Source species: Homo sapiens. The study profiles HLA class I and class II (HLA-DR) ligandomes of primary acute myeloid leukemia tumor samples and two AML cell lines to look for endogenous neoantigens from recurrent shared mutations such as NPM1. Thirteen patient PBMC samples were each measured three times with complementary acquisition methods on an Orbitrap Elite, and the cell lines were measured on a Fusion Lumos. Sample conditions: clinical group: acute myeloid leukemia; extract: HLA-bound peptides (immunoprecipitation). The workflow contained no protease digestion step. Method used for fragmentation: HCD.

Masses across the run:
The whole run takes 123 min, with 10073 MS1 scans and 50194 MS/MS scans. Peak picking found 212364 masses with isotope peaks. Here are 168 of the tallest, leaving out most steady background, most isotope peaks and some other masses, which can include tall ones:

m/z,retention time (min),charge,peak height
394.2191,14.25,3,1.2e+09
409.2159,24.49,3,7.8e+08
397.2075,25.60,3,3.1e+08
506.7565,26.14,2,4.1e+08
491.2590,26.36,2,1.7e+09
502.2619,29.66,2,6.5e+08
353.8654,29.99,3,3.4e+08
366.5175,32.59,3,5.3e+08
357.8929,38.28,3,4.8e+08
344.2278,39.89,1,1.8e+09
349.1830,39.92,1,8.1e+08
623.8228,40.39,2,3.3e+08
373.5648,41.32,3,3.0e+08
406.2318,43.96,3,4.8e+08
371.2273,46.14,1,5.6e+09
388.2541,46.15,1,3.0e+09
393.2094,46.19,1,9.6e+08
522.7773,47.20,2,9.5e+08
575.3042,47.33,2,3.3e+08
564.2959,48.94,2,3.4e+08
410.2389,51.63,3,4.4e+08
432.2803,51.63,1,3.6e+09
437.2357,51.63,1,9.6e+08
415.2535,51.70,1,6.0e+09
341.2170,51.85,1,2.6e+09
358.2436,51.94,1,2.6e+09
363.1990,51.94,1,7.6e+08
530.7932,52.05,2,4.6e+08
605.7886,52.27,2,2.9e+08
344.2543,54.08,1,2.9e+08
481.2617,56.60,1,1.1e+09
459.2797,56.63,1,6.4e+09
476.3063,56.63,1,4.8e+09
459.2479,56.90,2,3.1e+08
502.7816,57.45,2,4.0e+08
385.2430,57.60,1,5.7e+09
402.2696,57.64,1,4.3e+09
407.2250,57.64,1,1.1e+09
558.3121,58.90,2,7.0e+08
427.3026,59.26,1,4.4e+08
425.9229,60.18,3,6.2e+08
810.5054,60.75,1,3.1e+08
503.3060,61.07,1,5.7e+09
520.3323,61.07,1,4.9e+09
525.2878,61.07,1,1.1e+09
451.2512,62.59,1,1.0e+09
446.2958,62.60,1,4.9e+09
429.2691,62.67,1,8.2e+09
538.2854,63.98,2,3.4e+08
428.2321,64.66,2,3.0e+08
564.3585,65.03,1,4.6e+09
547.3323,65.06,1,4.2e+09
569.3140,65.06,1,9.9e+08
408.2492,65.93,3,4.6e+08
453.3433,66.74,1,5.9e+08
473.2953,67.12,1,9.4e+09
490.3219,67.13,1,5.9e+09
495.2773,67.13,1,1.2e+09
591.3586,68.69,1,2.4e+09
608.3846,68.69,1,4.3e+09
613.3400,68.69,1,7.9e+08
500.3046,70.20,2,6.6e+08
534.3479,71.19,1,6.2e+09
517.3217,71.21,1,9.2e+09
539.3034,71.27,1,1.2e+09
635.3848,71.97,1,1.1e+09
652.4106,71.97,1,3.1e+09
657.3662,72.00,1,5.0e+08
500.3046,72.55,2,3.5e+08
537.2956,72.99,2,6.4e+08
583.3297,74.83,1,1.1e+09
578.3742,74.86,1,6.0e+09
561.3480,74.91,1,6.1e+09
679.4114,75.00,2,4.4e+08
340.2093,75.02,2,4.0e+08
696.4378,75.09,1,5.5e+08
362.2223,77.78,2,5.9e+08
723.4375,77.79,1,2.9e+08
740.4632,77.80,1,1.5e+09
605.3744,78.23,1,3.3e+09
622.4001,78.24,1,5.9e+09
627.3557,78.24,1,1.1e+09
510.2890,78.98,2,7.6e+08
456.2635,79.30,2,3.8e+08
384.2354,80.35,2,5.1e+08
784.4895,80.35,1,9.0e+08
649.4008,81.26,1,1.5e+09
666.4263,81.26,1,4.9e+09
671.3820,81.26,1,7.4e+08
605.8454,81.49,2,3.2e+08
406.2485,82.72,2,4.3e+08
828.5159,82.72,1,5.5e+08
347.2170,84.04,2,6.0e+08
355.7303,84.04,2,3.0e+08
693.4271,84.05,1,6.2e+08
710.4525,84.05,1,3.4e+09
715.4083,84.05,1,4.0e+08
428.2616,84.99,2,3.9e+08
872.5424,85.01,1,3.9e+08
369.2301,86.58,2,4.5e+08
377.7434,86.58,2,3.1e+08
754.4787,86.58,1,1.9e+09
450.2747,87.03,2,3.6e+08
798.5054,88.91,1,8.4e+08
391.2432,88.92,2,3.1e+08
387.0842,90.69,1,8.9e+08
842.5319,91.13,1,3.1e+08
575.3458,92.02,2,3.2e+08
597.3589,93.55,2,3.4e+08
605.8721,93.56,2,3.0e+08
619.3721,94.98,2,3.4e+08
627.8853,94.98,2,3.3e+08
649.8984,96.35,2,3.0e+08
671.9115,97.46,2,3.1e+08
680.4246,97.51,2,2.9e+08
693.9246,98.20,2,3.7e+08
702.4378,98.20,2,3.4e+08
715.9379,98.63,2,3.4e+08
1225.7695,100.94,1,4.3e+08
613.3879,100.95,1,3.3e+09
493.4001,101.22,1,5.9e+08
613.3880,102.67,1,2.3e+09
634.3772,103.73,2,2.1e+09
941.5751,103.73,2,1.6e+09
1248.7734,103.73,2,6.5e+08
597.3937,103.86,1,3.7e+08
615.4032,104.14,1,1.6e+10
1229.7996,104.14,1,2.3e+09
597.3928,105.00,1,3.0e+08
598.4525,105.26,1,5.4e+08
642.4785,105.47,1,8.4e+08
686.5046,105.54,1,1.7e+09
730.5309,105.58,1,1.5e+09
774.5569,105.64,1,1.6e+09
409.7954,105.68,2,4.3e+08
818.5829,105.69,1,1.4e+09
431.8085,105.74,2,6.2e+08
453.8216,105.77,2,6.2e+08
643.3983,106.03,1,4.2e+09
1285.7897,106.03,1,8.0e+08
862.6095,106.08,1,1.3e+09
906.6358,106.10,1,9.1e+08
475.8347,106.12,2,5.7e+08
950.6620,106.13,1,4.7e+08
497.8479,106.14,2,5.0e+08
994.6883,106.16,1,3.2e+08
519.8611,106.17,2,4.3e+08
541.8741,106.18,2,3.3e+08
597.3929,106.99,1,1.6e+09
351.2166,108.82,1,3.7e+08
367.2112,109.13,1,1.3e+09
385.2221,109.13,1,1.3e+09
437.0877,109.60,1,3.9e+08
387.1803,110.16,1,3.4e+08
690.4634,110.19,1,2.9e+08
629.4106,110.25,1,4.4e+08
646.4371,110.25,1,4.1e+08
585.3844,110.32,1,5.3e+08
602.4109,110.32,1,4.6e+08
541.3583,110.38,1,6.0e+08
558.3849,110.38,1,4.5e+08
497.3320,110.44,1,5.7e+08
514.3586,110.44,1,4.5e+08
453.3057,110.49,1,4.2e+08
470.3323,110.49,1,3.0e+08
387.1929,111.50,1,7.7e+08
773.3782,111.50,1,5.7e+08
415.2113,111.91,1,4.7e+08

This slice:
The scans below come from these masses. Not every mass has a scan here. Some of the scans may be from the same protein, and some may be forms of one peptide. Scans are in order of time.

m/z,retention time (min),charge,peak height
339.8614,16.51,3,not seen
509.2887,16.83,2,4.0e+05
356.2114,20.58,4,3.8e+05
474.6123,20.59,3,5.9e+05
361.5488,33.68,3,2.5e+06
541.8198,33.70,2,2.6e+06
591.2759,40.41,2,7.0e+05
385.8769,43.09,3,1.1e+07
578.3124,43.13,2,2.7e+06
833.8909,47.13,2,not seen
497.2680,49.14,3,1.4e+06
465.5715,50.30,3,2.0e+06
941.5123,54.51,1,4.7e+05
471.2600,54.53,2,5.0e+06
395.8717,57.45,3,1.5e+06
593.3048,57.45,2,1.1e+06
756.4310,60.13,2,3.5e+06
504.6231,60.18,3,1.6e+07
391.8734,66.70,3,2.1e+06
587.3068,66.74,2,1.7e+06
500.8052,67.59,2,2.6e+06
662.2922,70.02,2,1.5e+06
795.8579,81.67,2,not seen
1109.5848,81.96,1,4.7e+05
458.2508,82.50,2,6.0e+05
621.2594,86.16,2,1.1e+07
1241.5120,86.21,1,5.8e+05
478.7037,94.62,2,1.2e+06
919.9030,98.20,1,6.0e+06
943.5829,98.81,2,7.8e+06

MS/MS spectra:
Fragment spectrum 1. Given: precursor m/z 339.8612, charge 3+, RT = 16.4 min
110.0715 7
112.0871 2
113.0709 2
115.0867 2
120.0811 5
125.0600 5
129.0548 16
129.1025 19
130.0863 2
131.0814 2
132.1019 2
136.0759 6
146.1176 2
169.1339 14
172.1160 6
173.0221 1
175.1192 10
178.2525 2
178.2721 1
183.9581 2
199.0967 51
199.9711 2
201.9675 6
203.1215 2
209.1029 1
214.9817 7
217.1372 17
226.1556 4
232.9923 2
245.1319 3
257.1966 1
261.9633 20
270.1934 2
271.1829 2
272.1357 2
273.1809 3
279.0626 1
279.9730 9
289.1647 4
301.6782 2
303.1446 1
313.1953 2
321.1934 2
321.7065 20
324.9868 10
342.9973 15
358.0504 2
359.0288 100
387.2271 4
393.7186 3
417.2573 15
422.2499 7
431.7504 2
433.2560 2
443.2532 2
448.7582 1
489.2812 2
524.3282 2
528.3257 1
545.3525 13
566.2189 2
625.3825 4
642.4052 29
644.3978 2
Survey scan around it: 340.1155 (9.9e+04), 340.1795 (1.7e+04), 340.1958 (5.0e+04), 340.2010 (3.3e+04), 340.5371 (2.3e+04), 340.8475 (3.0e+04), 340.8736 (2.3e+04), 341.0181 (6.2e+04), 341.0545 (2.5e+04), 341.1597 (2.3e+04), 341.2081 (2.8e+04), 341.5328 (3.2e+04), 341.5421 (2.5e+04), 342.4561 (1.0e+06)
Annotated peaks:
y1: 175.1192
y2: 289.1647
y3: 417.2573
y4: 545.3525
y4 2+: 273.1809
y5: 642.4052
y5 2+: 321.7065
y6 2+: 387.2271
b2: 245.1319
y2-NH3: 272.1357
y4-NH3: 528.3257
y5-NH3: 625.3825
y5-NH3 2+: 313.1953
a2: 217.1372
R-NH3 immonium: 112.0871
Proposed peptide: MLMPKKNR (99%)

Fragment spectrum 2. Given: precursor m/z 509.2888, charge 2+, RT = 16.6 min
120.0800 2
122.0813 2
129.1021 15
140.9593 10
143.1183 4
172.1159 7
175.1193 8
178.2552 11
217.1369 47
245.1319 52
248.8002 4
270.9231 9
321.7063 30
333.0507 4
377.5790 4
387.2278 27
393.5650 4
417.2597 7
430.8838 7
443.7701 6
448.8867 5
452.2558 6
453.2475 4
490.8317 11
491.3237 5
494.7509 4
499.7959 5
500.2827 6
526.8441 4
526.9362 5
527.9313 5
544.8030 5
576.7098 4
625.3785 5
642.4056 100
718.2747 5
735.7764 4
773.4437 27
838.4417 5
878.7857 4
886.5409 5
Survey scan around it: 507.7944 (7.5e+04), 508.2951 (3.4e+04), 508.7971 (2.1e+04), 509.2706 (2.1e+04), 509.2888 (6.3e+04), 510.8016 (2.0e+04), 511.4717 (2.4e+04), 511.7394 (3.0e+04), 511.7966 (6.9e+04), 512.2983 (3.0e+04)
The same neutral mass as scan 1, at another charge and at about the same time. Shared peaks include scan 1's b2, y1, y3, y5, y5 2+ and y6 2+.
Annotated peaks:
y1: 175.1193
y3: 417.2597
y5: 642.4056
y5 2+: 321.7063
y6: 773.4437
y6 2+: 387.2278
y7: 886.5409
y7 2+: 443.7701
b2: 245.1319
y5-NH3: 625.3785
a2: 217.1369
parent-H2O 2+: 500.2827
Proposed peptide: MLMPKKNR (99%)

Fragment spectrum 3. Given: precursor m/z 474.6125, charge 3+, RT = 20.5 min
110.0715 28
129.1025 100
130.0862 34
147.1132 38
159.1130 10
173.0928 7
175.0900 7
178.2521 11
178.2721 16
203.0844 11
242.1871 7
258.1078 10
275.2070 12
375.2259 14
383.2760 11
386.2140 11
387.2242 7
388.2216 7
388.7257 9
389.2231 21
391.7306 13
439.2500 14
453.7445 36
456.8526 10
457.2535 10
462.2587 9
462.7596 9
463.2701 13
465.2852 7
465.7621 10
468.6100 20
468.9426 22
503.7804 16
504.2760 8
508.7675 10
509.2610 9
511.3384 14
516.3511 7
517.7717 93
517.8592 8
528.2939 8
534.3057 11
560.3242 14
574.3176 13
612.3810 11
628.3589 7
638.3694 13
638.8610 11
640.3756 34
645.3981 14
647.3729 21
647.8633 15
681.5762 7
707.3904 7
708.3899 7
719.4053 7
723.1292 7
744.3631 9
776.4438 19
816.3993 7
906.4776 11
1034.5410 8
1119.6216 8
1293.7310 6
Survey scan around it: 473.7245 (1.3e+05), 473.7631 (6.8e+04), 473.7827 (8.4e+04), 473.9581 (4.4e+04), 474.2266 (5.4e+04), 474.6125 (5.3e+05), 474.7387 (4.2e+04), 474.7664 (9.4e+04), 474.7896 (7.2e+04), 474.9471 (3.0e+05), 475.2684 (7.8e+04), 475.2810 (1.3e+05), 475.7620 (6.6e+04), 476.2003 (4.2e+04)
Annotated peaks:
y1: 147.1132
y2: 275.2070
y4: 516.3511
y5: 645.3981
y6 2+: 391.7306
b3: 383.2760
b4: 511.3384
b5: 640.3756
b6 2+: 389.2231
b7: 906.4776
b7 2+: 453.7445
b8: 1034.5410
b8 2+: 517.7717
b9 2+: 574.3176
b10 2+: 638.3694
y1-H2O: 129.1025
y1-NH3: 130.0862
y5-NH3: 628.3589
b8-H2O 2+: 508.7675
b8-NH3 2+: 509.2610
a5: 612.3810
parent-H2O 3+: 468.6100
parent-NH3 3+: 468.9426
internal-IK: 242.1871
internal-QE: 258.1078
H immonium: 110.0715
Proposed peptide: RILQEHEQIKK (99%)

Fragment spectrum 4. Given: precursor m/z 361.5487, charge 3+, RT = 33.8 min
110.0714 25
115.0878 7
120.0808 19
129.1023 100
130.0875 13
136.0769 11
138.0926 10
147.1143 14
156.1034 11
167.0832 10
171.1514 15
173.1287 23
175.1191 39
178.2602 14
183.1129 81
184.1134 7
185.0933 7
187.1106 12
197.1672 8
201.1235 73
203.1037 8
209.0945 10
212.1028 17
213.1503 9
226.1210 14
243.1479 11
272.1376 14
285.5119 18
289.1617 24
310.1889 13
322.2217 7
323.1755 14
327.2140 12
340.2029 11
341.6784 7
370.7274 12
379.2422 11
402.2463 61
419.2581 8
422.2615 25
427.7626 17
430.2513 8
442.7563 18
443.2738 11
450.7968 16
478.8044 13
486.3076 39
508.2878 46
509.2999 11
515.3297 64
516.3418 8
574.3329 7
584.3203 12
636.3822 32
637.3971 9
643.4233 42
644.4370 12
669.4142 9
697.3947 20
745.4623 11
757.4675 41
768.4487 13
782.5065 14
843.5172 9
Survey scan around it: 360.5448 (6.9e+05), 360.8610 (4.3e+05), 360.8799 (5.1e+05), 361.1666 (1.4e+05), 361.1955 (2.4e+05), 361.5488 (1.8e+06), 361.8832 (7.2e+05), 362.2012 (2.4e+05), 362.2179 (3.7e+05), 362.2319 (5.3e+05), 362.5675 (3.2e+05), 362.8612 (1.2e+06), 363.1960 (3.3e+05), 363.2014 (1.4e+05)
Annotated peaks:
y1: 175.1191
y2: 289.1617
y3: 402.2463
y4: 515.3297
y5: 643.4233
y6: 757.4675
y7 2+: 427.7626
y7 3+: 285.5119
y2-NH3: 272.1376
y6-NH3 2+: 370.7274
a2: 201.1235
Proposed peptide: EVPNKIINR (99%)

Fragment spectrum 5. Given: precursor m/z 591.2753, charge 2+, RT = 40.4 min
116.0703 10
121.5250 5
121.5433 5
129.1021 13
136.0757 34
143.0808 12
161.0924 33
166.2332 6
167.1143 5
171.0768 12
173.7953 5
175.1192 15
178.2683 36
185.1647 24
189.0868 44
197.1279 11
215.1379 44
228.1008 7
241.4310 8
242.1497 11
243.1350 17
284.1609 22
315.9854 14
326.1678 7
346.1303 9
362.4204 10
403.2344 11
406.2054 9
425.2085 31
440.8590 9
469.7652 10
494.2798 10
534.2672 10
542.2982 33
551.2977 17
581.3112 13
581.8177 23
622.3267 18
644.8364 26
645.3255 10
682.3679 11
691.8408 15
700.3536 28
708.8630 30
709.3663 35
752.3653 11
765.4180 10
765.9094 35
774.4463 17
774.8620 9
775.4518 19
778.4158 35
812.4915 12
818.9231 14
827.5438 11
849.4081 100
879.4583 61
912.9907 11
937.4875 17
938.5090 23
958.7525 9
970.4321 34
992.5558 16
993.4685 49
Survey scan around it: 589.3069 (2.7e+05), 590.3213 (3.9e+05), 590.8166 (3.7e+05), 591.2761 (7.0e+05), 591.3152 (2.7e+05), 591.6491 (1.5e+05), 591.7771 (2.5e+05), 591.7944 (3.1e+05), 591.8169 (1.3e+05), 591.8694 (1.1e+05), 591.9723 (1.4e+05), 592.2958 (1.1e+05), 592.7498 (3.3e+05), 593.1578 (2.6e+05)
Annotated peaks:
y1: 175.1192
y4: 494.2798
y6: 752.3653
y7: 849.4081
y7 2+: 425.2085
y9: 993.4685
b2: 189.0868
b2-H2O: 171.0768
b3-H2O: 228.1008
a2: 161.0924
Proposed peptide: TSGSPEETAFR (90%)

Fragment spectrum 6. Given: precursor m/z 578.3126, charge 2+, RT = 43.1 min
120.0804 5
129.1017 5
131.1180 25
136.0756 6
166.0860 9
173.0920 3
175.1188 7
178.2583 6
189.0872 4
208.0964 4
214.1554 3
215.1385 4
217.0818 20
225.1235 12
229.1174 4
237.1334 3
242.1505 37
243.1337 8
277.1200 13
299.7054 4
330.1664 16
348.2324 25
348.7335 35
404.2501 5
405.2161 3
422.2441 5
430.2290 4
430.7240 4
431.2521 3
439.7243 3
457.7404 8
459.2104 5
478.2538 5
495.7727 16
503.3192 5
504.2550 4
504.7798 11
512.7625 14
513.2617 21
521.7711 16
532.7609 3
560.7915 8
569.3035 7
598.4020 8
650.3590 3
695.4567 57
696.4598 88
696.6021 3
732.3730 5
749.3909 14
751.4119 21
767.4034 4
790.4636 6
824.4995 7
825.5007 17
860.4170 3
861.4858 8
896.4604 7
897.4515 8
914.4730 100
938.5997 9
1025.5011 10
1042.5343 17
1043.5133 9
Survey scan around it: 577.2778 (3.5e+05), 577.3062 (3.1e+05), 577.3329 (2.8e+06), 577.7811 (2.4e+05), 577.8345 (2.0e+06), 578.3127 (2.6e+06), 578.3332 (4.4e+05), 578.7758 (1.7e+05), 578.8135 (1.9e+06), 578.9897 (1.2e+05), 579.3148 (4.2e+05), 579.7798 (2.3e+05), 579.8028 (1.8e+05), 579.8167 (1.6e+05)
Annotated peaks:
y1: 166.0860
y5: 650.3590
y6: 751.4119
y7: 914.4730
y7 2+: 457.7404
y8: 1042.5343
y8 2+: 521.7711
b2: 242.1505
b3: 405.2161
b6: 790.4636
b7: 861.4858
b7 2+: 431.2521
b8 2+: 495.7727
y2-H2O: 277.1200
y7-H2O: 896.4604
y7-NH3: 897.4515
y8-NH3: 1025.5011
y8-H2O 2+: 512.7625
y8-NH3 2+: 513.2617
b2-NH3: 225.1235
b7-H2O 2+: 422.2441
a2: 214.1554
parent-H2O 2+: 569.3035
F immonium: 120.0804
Y immonium: 136.0756
Proposed peptide: LQYTRKAEF (99%)
Probable co-eluting peptide: TDLEPPVVKR (2+, m/z 577.33): y1 175.1188, b2 217.0818, b3 330.1664, b4 459.2104, y5 598.4020, y6 695.4567, y7 824.4995

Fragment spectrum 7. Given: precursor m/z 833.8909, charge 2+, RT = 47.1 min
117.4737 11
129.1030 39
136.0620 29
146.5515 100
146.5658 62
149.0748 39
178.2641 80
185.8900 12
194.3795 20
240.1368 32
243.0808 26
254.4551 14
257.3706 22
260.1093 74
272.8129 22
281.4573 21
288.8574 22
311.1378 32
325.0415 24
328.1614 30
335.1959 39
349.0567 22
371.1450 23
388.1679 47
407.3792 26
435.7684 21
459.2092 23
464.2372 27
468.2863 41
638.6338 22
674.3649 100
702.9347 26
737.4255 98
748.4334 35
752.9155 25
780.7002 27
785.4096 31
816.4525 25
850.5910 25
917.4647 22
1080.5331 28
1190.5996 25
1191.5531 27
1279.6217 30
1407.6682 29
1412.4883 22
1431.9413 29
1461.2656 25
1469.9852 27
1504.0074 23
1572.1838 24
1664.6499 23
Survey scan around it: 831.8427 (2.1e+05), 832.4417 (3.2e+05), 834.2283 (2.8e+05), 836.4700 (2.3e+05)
Annotated peaks:
y3: 335.1959
y4: 464.2372
y6: 674.3649
y8: 917.4647
y9: 1080.5331
y11: 1279.6217
y12: 1407.6682
b2: 260.1093
b3: 388.1679
b4: 459.2092
y7-NH3: 785.4096
y10-H2O: 1190.5996
y10-NH3: 1191.5531
b2-NH3: 243.0808
b3-NH3: 371.1450
internal-QQA: 328.1614
internal-PLEK: 468.2863
Proposed peptide: MQQAQYDQPLEKST (99%)

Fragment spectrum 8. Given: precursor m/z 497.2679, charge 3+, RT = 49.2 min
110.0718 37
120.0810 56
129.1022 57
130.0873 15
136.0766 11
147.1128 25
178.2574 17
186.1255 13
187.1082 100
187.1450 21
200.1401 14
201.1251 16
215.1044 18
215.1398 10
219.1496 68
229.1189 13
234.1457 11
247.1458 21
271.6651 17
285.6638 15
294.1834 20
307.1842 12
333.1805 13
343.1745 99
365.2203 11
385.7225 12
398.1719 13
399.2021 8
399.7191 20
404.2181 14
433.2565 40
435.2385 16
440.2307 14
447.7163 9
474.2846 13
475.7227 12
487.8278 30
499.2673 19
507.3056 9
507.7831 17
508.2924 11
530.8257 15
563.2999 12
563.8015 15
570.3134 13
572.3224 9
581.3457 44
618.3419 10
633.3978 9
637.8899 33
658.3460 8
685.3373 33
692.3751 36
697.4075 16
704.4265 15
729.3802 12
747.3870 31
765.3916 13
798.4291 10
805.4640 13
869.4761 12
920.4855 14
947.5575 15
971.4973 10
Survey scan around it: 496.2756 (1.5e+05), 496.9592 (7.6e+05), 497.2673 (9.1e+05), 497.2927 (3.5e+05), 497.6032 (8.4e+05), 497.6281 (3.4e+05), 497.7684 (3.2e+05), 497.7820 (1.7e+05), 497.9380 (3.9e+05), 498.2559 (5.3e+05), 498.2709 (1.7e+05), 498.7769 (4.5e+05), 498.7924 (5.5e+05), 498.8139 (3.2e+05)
Annotated peaks:
y1: 147.1128
y2: 294.1834
y3: 365.2203
y4 2+: 247.1458
y6: 692.3751
y7: 805.4640
y8: 920.4855
b3: 433.2565
b4: 570.3134
b4 2+: 285.6638
b5: 685.3373
b5 2+: 343.1745
b6: 798.4291
b6 2+: 399.7191
b7: 869.4761
b7 2+: 435.2385
b8 2+: 499.2673
b9 2+: 563.2999
y1-H2O: 129.1022
y1-NH3: 130.0873
y11-H2O 2+: 658.3460
internal-DI-CO: 201.1251
internal-DI: 229.1189
internal-AQQA: 399.2021
H immonium: 110.0718
F immonium: 120.0810
Y immonium: 136.0766
b9 2+ isotope: 563.8015
Proposed peptide: RLYHDIAQQAFK (99%)

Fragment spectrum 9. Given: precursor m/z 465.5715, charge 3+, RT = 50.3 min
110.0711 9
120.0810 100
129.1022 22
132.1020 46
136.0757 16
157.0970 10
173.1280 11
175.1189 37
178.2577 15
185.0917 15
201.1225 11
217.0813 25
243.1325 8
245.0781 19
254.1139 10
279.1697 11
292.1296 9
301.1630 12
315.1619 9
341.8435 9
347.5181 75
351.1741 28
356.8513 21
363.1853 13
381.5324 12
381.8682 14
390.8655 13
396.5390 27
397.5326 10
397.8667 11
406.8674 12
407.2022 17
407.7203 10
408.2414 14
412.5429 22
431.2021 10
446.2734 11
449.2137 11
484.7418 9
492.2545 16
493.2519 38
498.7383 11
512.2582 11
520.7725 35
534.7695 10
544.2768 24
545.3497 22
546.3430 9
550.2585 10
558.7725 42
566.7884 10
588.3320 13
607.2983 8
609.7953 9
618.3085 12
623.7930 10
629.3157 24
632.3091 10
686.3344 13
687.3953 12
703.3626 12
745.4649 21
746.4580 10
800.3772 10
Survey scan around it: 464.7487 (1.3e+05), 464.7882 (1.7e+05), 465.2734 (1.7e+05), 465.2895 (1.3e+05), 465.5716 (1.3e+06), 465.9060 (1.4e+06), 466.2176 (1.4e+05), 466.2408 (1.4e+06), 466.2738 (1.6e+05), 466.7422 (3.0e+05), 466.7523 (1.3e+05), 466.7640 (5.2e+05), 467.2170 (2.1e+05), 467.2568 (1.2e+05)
Annotated peaks:
y1: 132.1020
y2: 279.1697
b4: 492.2545
b5: 629.3157
b5 2+: 315.1619
b6: 686.3344
b7 2+: 407.7203
b9 2+: 493.2519
b10 2+: 558.7725
b11 2+: 632.3091
b9-NH3 2+: 484.7418
b10-NH3 2+: 550.2585
b11-NH3 2+: 623.7930
H immonium: 110.0711
F immonium: 120.0810
Proposed peptide: TRFSHGKGNMFL (99%)

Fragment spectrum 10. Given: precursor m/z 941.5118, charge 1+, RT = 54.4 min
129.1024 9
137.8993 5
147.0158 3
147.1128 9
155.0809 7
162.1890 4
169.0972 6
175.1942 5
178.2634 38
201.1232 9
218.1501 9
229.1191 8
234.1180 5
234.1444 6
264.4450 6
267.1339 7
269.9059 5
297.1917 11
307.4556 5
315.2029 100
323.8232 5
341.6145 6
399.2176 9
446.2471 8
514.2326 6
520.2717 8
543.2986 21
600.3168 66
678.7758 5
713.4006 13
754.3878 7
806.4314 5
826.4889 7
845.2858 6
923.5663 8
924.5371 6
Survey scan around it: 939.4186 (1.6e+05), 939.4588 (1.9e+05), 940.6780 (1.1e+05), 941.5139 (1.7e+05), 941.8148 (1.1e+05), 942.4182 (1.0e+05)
Annotated peaks:
y1: 147.1128
y2: 218.1501
y3: 315.2029
y4: 446.2471
y5: 543.2986
y6: 600.3168
y7: 713.4006
y8: 826.4889
b2: 229.1191
b4: 399.2176
y1-H2O: 129.1024
y3-H2O: 297.1917
a2: 201.1232
internal-GP: 155.0809
internal-PA: 169.0972
Proposed peptide: DIIGPMPAK (99%)

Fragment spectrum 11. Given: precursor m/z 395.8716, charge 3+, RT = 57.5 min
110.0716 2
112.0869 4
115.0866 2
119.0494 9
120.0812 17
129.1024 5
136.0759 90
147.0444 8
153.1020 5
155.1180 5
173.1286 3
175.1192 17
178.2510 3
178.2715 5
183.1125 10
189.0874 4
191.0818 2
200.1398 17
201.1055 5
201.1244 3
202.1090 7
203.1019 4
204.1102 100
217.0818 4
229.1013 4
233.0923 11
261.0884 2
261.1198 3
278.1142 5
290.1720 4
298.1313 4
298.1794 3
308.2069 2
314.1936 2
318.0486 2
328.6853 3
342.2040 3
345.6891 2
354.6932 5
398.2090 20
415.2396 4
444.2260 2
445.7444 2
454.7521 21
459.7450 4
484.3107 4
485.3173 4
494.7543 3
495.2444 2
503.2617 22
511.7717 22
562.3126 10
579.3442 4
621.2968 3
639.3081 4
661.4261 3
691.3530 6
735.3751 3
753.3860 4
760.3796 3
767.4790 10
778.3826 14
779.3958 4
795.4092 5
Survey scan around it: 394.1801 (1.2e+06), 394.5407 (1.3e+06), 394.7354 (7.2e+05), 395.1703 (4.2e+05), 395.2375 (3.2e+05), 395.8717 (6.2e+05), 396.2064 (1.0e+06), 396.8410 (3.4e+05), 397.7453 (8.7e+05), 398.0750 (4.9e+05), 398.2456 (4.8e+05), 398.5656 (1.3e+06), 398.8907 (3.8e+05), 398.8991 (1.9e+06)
Annotated peaks:
y1: 175.1192
y4 2+: 290.1720
y5 2+: 354.6932
y6: 795.4092
y6 2+: 398.2090
y7 2+: 454.7521
y8 2+: 511.7717
b2: 278.1142
y2-NH3: 314.1936
y3-NH3: 415.2396
y4-NH3: 562.3126
y5-NH3: 691.3530
y5-H2O 2+: 345.6891
y6-NH3: 778.3826
y7-H2O 2+: 445.7444
y8-NH3 2+: 503.2617
b2-NH3: 261.0884
internal-IS-CO: 173.1286
internal-IS-H2O: 183.1125
internal-SE-CO: 189.0874
internal-IS: 201.1244
internal-SE: 217.0818
R-NH3 immonium: 112.0869
F immonium: 120.0812
Y immonium: 136.0759
Proposed peptide: YNISEFTRR (99%)

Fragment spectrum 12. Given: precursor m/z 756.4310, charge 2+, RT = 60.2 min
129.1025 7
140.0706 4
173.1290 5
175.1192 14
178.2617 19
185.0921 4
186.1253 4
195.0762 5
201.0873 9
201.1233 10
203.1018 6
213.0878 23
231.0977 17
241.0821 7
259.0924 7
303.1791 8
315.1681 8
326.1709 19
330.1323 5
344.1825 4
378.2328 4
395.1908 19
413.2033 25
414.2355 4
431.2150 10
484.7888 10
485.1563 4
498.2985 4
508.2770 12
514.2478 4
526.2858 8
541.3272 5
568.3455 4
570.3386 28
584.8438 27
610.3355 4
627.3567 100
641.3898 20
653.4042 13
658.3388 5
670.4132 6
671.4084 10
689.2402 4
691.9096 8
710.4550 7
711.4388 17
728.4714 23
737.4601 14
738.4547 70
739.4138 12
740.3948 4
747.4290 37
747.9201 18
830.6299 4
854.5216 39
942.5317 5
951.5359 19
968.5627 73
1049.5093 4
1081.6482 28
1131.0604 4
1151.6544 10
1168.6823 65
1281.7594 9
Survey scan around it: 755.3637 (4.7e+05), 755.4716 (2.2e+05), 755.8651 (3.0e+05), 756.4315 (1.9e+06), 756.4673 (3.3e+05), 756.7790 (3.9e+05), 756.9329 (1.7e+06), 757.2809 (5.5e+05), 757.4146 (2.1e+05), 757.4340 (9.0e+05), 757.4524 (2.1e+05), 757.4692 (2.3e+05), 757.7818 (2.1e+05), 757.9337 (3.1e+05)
Annotated peaks:
y1: 175.1192
y2: 303.1791
y5: 570.3386
y6: 627.3567
y7 2+: 378.2328
y8: 854.5216
y9: 968.5627
y9 2+: 484.7888
y10: 1081.6482
y10 2+: 541.3272
y11: 1168.6823
y11 2+: 584.8438
y12: 1281.7594
y12 2+: 641.3898
y13 2+: 691.9096
b2: 231.0977
b3: 344.1825
b4: 431.2150
b6: 658.3388
b9: 942.5317
y6-NH3: 610.3355
y9-NH3: 951.5359
y11-NH3: 1151.6544
b2-H2O: 213.0878
b3-H2O: 326.1709
b4-H2O: 413.2033
b5-H2O: 526.2858
a2: 203.1018
parent-H2O 2+: 747.4290
parent-NH3 2+: 747.9201
internal-IS-CO: 173.1290
internal-KG: 186.1253
internal-IS: 201.1233
internal-SLN: 315.1681
internal-SLNV: 414.2355
Proposed peptide: ETISLNVKGPGLQR (99%)

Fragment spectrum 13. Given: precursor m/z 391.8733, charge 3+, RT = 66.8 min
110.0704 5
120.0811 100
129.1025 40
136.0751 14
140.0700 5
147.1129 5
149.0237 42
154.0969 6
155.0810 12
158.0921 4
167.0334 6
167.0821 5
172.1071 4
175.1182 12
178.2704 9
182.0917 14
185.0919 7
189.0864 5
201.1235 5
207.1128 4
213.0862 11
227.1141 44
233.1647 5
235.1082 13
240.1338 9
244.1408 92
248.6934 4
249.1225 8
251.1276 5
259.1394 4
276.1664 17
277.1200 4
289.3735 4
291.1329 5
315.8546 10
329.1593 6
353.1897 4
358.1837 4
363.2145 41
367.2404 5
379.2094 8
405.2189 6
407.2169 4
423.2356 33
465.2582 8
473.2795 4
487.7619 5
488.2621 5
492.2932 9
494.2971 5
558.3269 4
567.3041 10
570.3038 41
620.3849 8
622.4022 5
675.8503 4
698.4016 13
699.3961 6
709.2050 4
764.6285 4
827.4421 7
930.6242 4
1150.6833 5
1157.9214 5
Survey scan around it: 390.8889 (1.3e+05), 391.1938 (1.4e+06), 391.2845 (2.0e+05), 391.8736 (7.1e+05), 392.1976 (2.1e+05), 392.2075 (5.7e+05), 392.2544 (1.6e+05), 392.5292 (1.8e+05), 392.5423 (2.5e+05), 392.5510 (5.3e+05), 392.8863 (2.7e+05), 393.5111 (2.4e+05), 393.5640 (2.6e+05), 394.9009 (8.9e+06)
Annotated peaks:
y1: 175.1182
y2: 276.1664
y3: 423.2356
y4: 570.3038
y5: 698.4016
y6: 827.4421
y7 2+: 487.7619
y1-NH3: 158.0921
y2-NH3: 259.1394
y3-H2O: 405.2189
b2-H2O: 182.0917
b3-H2O: 329.1593
a2: 172.1071
F immonium: 120.0811
y7 2+ isotope: 488.2621
Proposed peptide: QAFEKFFTR (99%)

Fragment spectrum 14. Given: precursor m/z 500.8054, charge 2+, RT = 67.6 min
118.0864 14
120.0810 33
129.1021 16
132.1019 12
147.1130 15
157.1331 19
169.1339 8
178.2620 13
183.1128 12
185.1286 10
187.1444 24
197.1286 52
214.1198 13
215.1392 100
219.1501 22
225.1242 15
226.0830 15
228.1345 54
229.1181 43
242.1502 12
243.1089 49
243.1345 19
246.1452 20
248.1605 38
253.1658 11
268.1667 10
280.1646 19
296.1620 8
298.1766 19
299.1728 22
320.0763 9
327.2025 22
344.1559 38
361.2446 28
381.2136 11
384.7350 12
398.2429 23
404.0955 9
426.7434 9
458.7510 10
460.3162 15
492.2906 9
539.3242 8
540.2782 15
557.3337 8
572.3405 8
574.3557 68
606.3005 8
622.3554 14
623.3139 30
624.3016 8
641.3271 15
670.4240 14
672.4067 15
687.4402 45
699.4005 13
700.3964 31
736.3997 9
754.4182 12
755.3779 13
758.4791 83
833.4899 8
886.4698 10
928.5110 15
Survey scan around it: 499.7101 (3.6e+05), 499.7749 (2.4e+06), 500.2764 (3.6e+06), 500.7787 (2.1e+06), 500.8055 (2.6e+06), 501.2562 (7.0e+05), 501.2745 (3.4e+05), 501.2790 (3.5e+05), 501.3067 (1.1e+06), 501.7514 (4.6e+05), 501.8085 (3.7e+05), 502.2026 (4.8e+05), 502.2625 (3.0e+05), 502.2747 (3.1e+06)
Annotated peaks:
y1: 147.1130
y2: 248.1605
y3: 361.2446
y4: 460.3162
y5: 574.3557
y6: 687.4402
y7: 758.4791
b2: 243.1345
y1-H2O: 129.1021
y5-NH3: 557.3337
b2-H2O: 225.1242
b3-H2O: 296.1620
b6-H2O: 622.3554
a2: 215.1392
parent-NH3 2+: 492.2906
internal-ALN: 299.1728
internal-LNV: 327.2025
internal-ALNV: 398.2429
Proposed peptide: ELALNVITK (99%)

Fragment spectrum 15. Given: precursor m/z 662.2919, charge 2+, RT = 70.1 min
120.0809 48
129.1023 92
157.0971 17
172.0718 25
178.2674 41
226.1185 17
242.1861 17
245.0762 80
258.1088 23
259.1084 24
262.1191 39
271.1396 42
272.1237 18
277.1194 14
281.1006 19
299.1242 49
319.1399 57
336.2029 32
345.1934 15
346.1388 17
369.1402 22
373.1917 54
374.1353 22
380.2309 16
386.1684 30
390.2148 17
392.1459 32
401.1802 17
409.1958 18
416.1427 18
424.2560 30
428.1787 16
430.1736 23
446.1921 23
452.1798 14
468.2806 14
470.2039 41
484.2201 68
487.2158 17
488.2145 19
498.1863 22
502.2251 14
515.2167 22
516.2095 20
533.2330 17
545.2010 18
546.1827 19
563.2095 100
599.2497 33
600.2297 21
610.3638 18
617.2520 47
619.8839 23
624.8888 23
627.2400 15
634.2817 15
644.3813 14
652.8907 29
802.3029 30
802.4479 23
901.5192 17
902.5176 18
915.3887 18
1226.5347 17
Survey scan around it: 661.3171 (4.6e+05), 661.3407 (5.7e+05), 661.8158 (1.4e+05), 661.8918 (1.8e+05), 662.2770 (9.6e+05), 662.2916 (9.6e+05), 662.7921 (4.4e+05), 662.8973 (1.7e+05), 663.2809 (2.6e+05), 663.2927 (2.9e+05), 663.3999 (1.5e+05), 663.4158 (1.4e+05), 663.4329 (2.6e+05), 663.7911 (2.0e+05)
Annotated peaks:
y2: 281.1006
y3: 409.1958
y11: 1226.5347
b4: 428.1787
b6: 600.2297
b8: 802.3029
b9: 915.3887
a2: 157.0971
a3: 272.1237
Proposed peptide: PSDQGDMALKMM (90%)

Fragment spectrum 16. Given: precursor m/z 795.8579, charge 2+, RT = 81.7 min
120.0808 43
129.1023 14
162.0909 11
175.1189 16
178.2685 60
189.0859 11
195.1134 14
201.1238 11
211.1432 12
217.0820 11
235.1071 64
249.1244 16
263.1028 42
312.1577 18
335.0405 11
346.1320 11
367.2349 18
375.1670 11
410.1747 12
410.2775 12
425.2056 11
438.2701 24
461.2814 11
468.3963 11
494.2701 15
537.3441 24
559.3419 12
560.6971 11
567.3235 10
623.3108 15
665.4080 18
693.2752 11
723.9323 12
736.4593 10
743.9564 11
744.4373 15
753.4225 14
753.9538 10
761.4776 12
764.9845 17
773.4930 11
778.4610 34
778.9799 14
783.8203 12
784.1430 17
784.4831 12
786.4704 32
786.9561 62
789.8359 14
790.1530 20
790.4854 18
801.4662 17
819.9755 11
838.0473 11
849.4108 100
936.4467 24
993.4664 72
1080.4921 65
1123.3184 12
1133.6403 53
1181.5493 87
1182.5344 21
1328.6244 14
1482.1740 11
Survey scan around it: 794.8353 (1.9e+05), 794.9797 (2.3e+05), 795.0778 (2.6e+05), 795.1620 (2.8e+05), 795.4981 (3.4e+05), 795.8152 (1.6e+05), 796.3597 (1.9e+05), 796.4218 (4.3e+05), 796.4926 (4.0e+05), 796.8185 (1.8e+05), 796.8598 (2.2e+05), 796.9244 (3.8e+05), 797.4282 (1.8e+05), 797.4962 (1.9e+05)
Relative to scan 5, this peptide measures about 409.17 Da heavier. The peaks in common include that scan's y1, y4, y7, y7 2+ and y9.
Annotated peaks:
y1: 175.1189
y4: 494.2701
y5: 623.3108
y7: 849.4108
y7 2+: 425.2056
y8: 936.4467
y9: 993.4664
y10: 1080.4921
y11: 1181.5493
y12: 1328.6244
b2: 263.1028
b3: 410.1747
a2: 235.1071
internal-TS: 189.0859
internal-FT: 249.1244
F immonium: 120.0808
Proposed peptide: DFFTSGSPEETAFR (99%)

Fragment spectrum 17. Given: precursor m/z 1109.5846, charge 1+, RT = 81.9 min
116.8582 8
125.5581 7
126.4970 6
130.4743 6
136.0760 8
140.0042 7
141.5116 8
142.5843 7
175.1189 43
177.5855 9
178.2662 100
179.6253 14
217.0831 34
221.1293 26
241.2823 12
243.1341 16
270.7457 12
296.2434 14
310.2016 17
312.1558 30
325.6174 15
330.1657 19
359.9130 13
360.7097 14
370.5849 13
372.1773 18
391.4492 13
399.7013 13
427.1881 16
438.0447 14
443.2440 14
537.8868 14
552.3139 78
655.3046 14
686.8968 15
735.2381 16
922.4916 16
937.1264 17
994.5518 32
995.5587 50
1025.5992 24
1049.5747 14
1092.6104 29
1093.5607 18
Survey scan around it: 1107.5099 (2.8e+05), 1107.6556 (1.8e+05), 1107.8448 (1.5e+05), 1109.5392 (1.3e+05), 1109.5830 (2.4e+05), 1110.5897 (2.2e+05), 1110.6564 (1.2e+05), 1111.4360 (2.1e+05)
Annotated peaks:
y1: 175.1189
y4: 552.3139
y8: 994.5518
b2: 217.0831
b3: 330.1657
b4: 443.2440
Y immonium: 136.0760
Proposed peptide: DTILDYTLR (99%)

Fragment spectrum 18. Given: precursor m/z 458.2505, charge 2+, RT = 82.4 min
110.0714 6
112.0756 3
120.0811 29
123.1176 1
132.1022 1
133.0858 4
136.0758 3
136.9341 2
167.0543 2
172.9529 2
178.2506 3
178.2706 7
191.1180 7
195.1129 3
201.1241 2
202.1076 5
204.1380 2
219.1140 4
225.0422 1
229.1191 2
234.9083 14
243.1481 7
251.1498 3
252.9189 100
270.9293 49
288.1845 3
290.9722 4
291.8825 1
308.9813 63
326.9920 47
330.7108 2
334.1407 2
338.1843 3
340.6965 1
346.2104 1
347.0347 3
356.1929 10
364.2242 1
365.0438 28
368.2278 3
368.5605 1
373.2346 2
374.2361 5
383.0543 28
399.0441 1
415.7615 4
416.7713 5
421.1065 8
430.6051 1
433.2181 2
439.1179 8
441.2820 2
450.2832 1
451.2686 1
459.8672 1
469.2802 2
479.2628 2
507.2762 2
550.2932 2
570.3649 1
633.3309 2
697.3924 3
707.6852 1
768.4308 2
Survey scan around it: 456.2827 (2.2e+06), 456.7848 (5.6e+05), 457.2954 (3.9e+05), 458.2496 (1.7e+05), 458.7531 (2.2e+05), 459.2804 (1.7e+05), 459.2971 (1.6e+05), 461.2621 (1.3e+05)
Annotated peaks:
y1: 132.1022
y3: 356.1929
y4: 469.2802
y6: 697.3924
y7: 768.4308
b2: 219.1140
b3: 334.1407
y2-H2O: 201.1241
y3-H2O: 338.1843
y4-H2O: 451.2686
a2: 191.1180
H immonium: 110.0714
F immonium: 120.0811
Proposed peptide: FADIIHSL (90%)

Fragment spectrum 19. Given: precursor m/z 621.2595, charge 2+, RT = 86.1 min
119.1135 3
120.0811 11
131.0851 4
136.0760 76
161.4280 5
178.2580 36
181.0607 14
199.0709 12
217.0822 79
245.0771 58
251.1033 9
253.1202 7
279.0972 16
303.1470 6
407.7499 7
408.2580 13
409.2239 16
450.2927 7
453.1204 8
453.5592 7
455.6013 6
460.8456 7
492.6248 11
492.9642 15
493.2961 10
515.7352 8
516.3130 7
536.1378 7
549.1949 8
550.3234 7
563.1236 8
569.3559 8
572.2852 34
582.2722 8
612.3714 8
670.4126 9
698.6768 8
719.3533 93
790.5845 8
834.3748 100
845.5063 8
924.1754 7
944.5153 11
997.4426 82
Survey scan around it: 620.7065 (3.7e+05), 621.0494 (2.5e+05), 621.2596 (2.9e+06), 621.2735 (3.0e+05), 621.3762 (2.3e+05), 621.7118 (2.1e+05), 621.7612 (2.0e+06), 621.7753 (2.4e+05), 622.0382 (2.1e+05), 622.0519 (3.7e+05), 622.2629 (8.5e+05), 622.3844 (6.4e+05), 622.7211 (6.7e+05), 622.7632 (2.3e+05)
Annotated peaks:
y2: 253.1202
y3: 409.2239
y4: 572.2852
y5: 719.3533
y6: 834.3748
y7: 997.4426
b2: 245.0771
a2: 217.0822
internal-YD-CO: 251.1033
internal-YD: 279.0972
internal-DFYR: 582.2722
F immonium: 120.0811
Y immonium: 136.0760
Proposed peptide: DEYDFYRSF (99%)

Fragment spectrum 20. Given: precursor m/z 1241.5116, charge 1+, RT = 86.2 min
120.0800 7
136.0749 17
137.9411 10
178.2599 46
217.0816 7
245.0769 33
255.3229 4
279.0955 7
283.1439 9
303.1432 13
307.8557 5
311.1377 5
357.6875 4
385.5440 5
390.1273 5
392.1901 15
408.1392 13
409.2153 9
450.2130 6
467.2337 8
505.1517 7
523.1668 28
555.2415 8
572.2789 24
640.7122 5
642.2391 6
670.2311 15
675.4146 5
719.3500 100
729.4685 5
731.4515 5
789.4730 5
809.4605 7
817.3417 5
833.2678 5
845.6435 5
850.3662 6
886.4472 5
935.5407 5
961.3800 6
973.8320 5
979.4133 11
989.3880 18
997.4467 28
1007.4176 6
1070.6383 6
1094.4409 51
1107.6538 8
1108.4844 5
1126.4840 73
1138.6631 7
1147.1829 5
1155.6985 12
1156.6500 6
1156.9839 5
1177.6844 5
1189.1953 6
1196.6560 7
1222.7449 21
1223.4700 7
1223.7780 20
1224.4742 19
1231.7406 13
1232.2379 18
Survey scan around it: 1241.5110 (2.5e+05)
The same neutral mass as scan 19, in a different charge state and at about the same time. The peaks in common include that scan's b2, y3, y4, y5 and y7.
Annotated peaks:
y3: 409.2153
y4: 572.2789
y5: 719.3500
y7: 997.4467
y8: 1126.4840
b2: 245.0769
b3: 408.1392
b4: 523.1668
b5: 670.2311
b7: 989.3880
y6-NH3: 817.3417
y7-H2O: 979.4133
y8-H2O: 1108.4844
b4-H2O: 505.1517
a2: 217.0816
a5: 642.2391
parent-NH3: 1224.4742
internal-YD: 279.0955
internal-FY-CO: 283.1439
internal-FY: 311.1377
F immonium: 120.0800
Y immonium: 136.0749
Proposed peptide: DEYDFYRSF (99%)

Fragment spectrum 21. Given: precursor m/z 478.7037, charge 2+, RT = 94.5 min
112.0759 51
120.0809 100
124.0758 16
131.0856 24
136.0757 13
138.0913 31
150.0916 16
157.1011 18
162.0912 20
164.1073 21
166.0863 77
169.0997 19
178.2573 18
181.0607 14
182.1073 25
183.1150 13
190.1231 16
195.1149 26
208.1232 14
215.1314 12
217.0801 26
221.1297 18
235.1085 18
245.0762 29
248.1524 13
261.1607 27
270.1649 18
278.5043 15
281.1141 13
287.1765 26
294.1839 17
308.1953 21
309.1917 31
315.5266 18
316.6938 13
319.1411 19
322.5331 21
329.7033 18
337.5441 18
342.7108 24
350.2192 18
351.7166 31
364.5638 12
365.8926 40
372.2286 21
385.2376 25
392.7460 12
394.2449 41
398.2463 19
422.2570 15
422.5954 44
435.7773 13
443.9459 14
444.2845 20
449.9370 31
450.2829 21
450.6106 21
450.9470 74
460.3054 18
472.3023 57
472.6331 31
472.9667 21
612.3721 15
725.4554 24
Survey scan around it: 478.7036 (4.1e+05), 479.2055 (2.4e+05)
Annotated peaks:
y1: 166.0863
y2: 281.1141
b2: 245.0762
a2: 217.0801
F immonium: 120.0809
Proposed peptide: DEFGNLDF (65%); another sequence or form (35%)

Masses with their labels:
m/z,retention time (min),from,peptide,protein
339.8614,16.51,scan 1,MLMPKKNR,RPS10 (or a close relative)
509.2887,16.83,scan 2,MLMPKKNR,RPS10 (or a close relative)
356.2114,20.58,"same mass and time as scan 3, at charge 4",RILQEHEQIKK,EIF3A
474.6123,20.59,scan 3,RILQEHEQIKK,EIF3A
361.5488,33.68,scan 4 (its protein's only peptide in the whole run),EVPNKIINR,IFI16 (rests on one peptide)
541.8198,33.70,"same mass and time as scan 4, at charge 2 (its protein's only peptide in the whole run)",EVPNKIINR,IFI16 (rests on one peptide)
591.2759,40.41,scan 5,TSGSPEETAFR,OPA1
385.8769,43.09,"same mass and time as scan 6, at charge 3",LQYTRKAEF,EIF3A
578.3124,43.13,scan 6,LQYTRKAEF,EIF3A
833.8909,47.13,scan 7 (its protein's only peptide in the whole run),MQQAQYDQPLEKST,AKAP10 (rests on one peptide)
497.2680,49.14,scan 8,RLYHDIAQQAFK,EIF3A
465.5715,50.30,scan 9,TRFSHGKGNMFL,GPALPP1
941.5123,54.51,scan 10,DIIGPMPAK,GPALPP1
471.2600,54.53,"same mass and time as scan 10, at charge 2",DIIGPMPAK,GPALPP1
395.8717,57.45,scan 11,YNISEFTRR,FADS1
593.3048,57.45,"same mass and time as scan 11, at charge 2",YNISEFTRR,FADS1
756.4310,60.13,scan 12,ETISLNVKGPGLQR,OPA1
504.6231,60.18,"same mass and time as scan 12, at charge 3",ETISLNVKGPGLQR,OPA1
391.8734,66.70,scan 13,QAFEKFFTR,MCM8
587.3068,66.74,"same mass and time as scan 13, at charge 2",QAFEKFFTR,MCM8
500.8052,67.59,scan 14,ELALNVITK,CCNH
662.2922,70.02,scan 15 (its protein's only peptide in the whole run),PSDQGDMALKMM,SCPEP1 (rests on one peptide)
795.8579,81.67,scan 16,DFFTSGSPEETAFR,OPA1
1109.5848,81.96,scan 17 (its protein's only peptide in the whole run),DTILDYTLR,NUDT1 (rests on one peptide)
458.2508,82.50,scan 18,FADIIHSL,FADS1
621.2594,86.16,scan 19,DEYDFYRSF,EXOSC10
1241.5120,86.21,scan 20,DEYDFYRSF,EXOSC10
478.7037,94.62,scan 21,DEFGNLDF (uncertain),"MCM8, if the peptide is right"
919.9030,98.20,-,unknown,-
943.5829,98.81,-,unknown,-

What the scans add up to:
- Scans 3, 6 and 8: 3 peptides of Eukaryotic translation initiation factor 3 subunit A (EIF3A, Q14152). These scans cover residues 172-183, 186-194 and 623-633 of its 1382 residues.
- Scans 5, 12 and 16: 3 peptides of Dynamin-like GTPase OPA1, mitochondrial (OPA1, O60313). These scans cover residues 181-194 and 380-393 of its 960 residues.
- Scans 9 and 10: 2 peptides of GPALPP motifs-containing protein 1 (GPALPP1, Q8IXQ4). These scans cover residues 145-153 and 329-340 of its 340 residues.
- Scans 11 and 18: 2 peptides of Acyl-CoA (8-3)-desaturase (FADS1, O60427). These scans cover residues 43-51 and 423-430 of its 444 residues.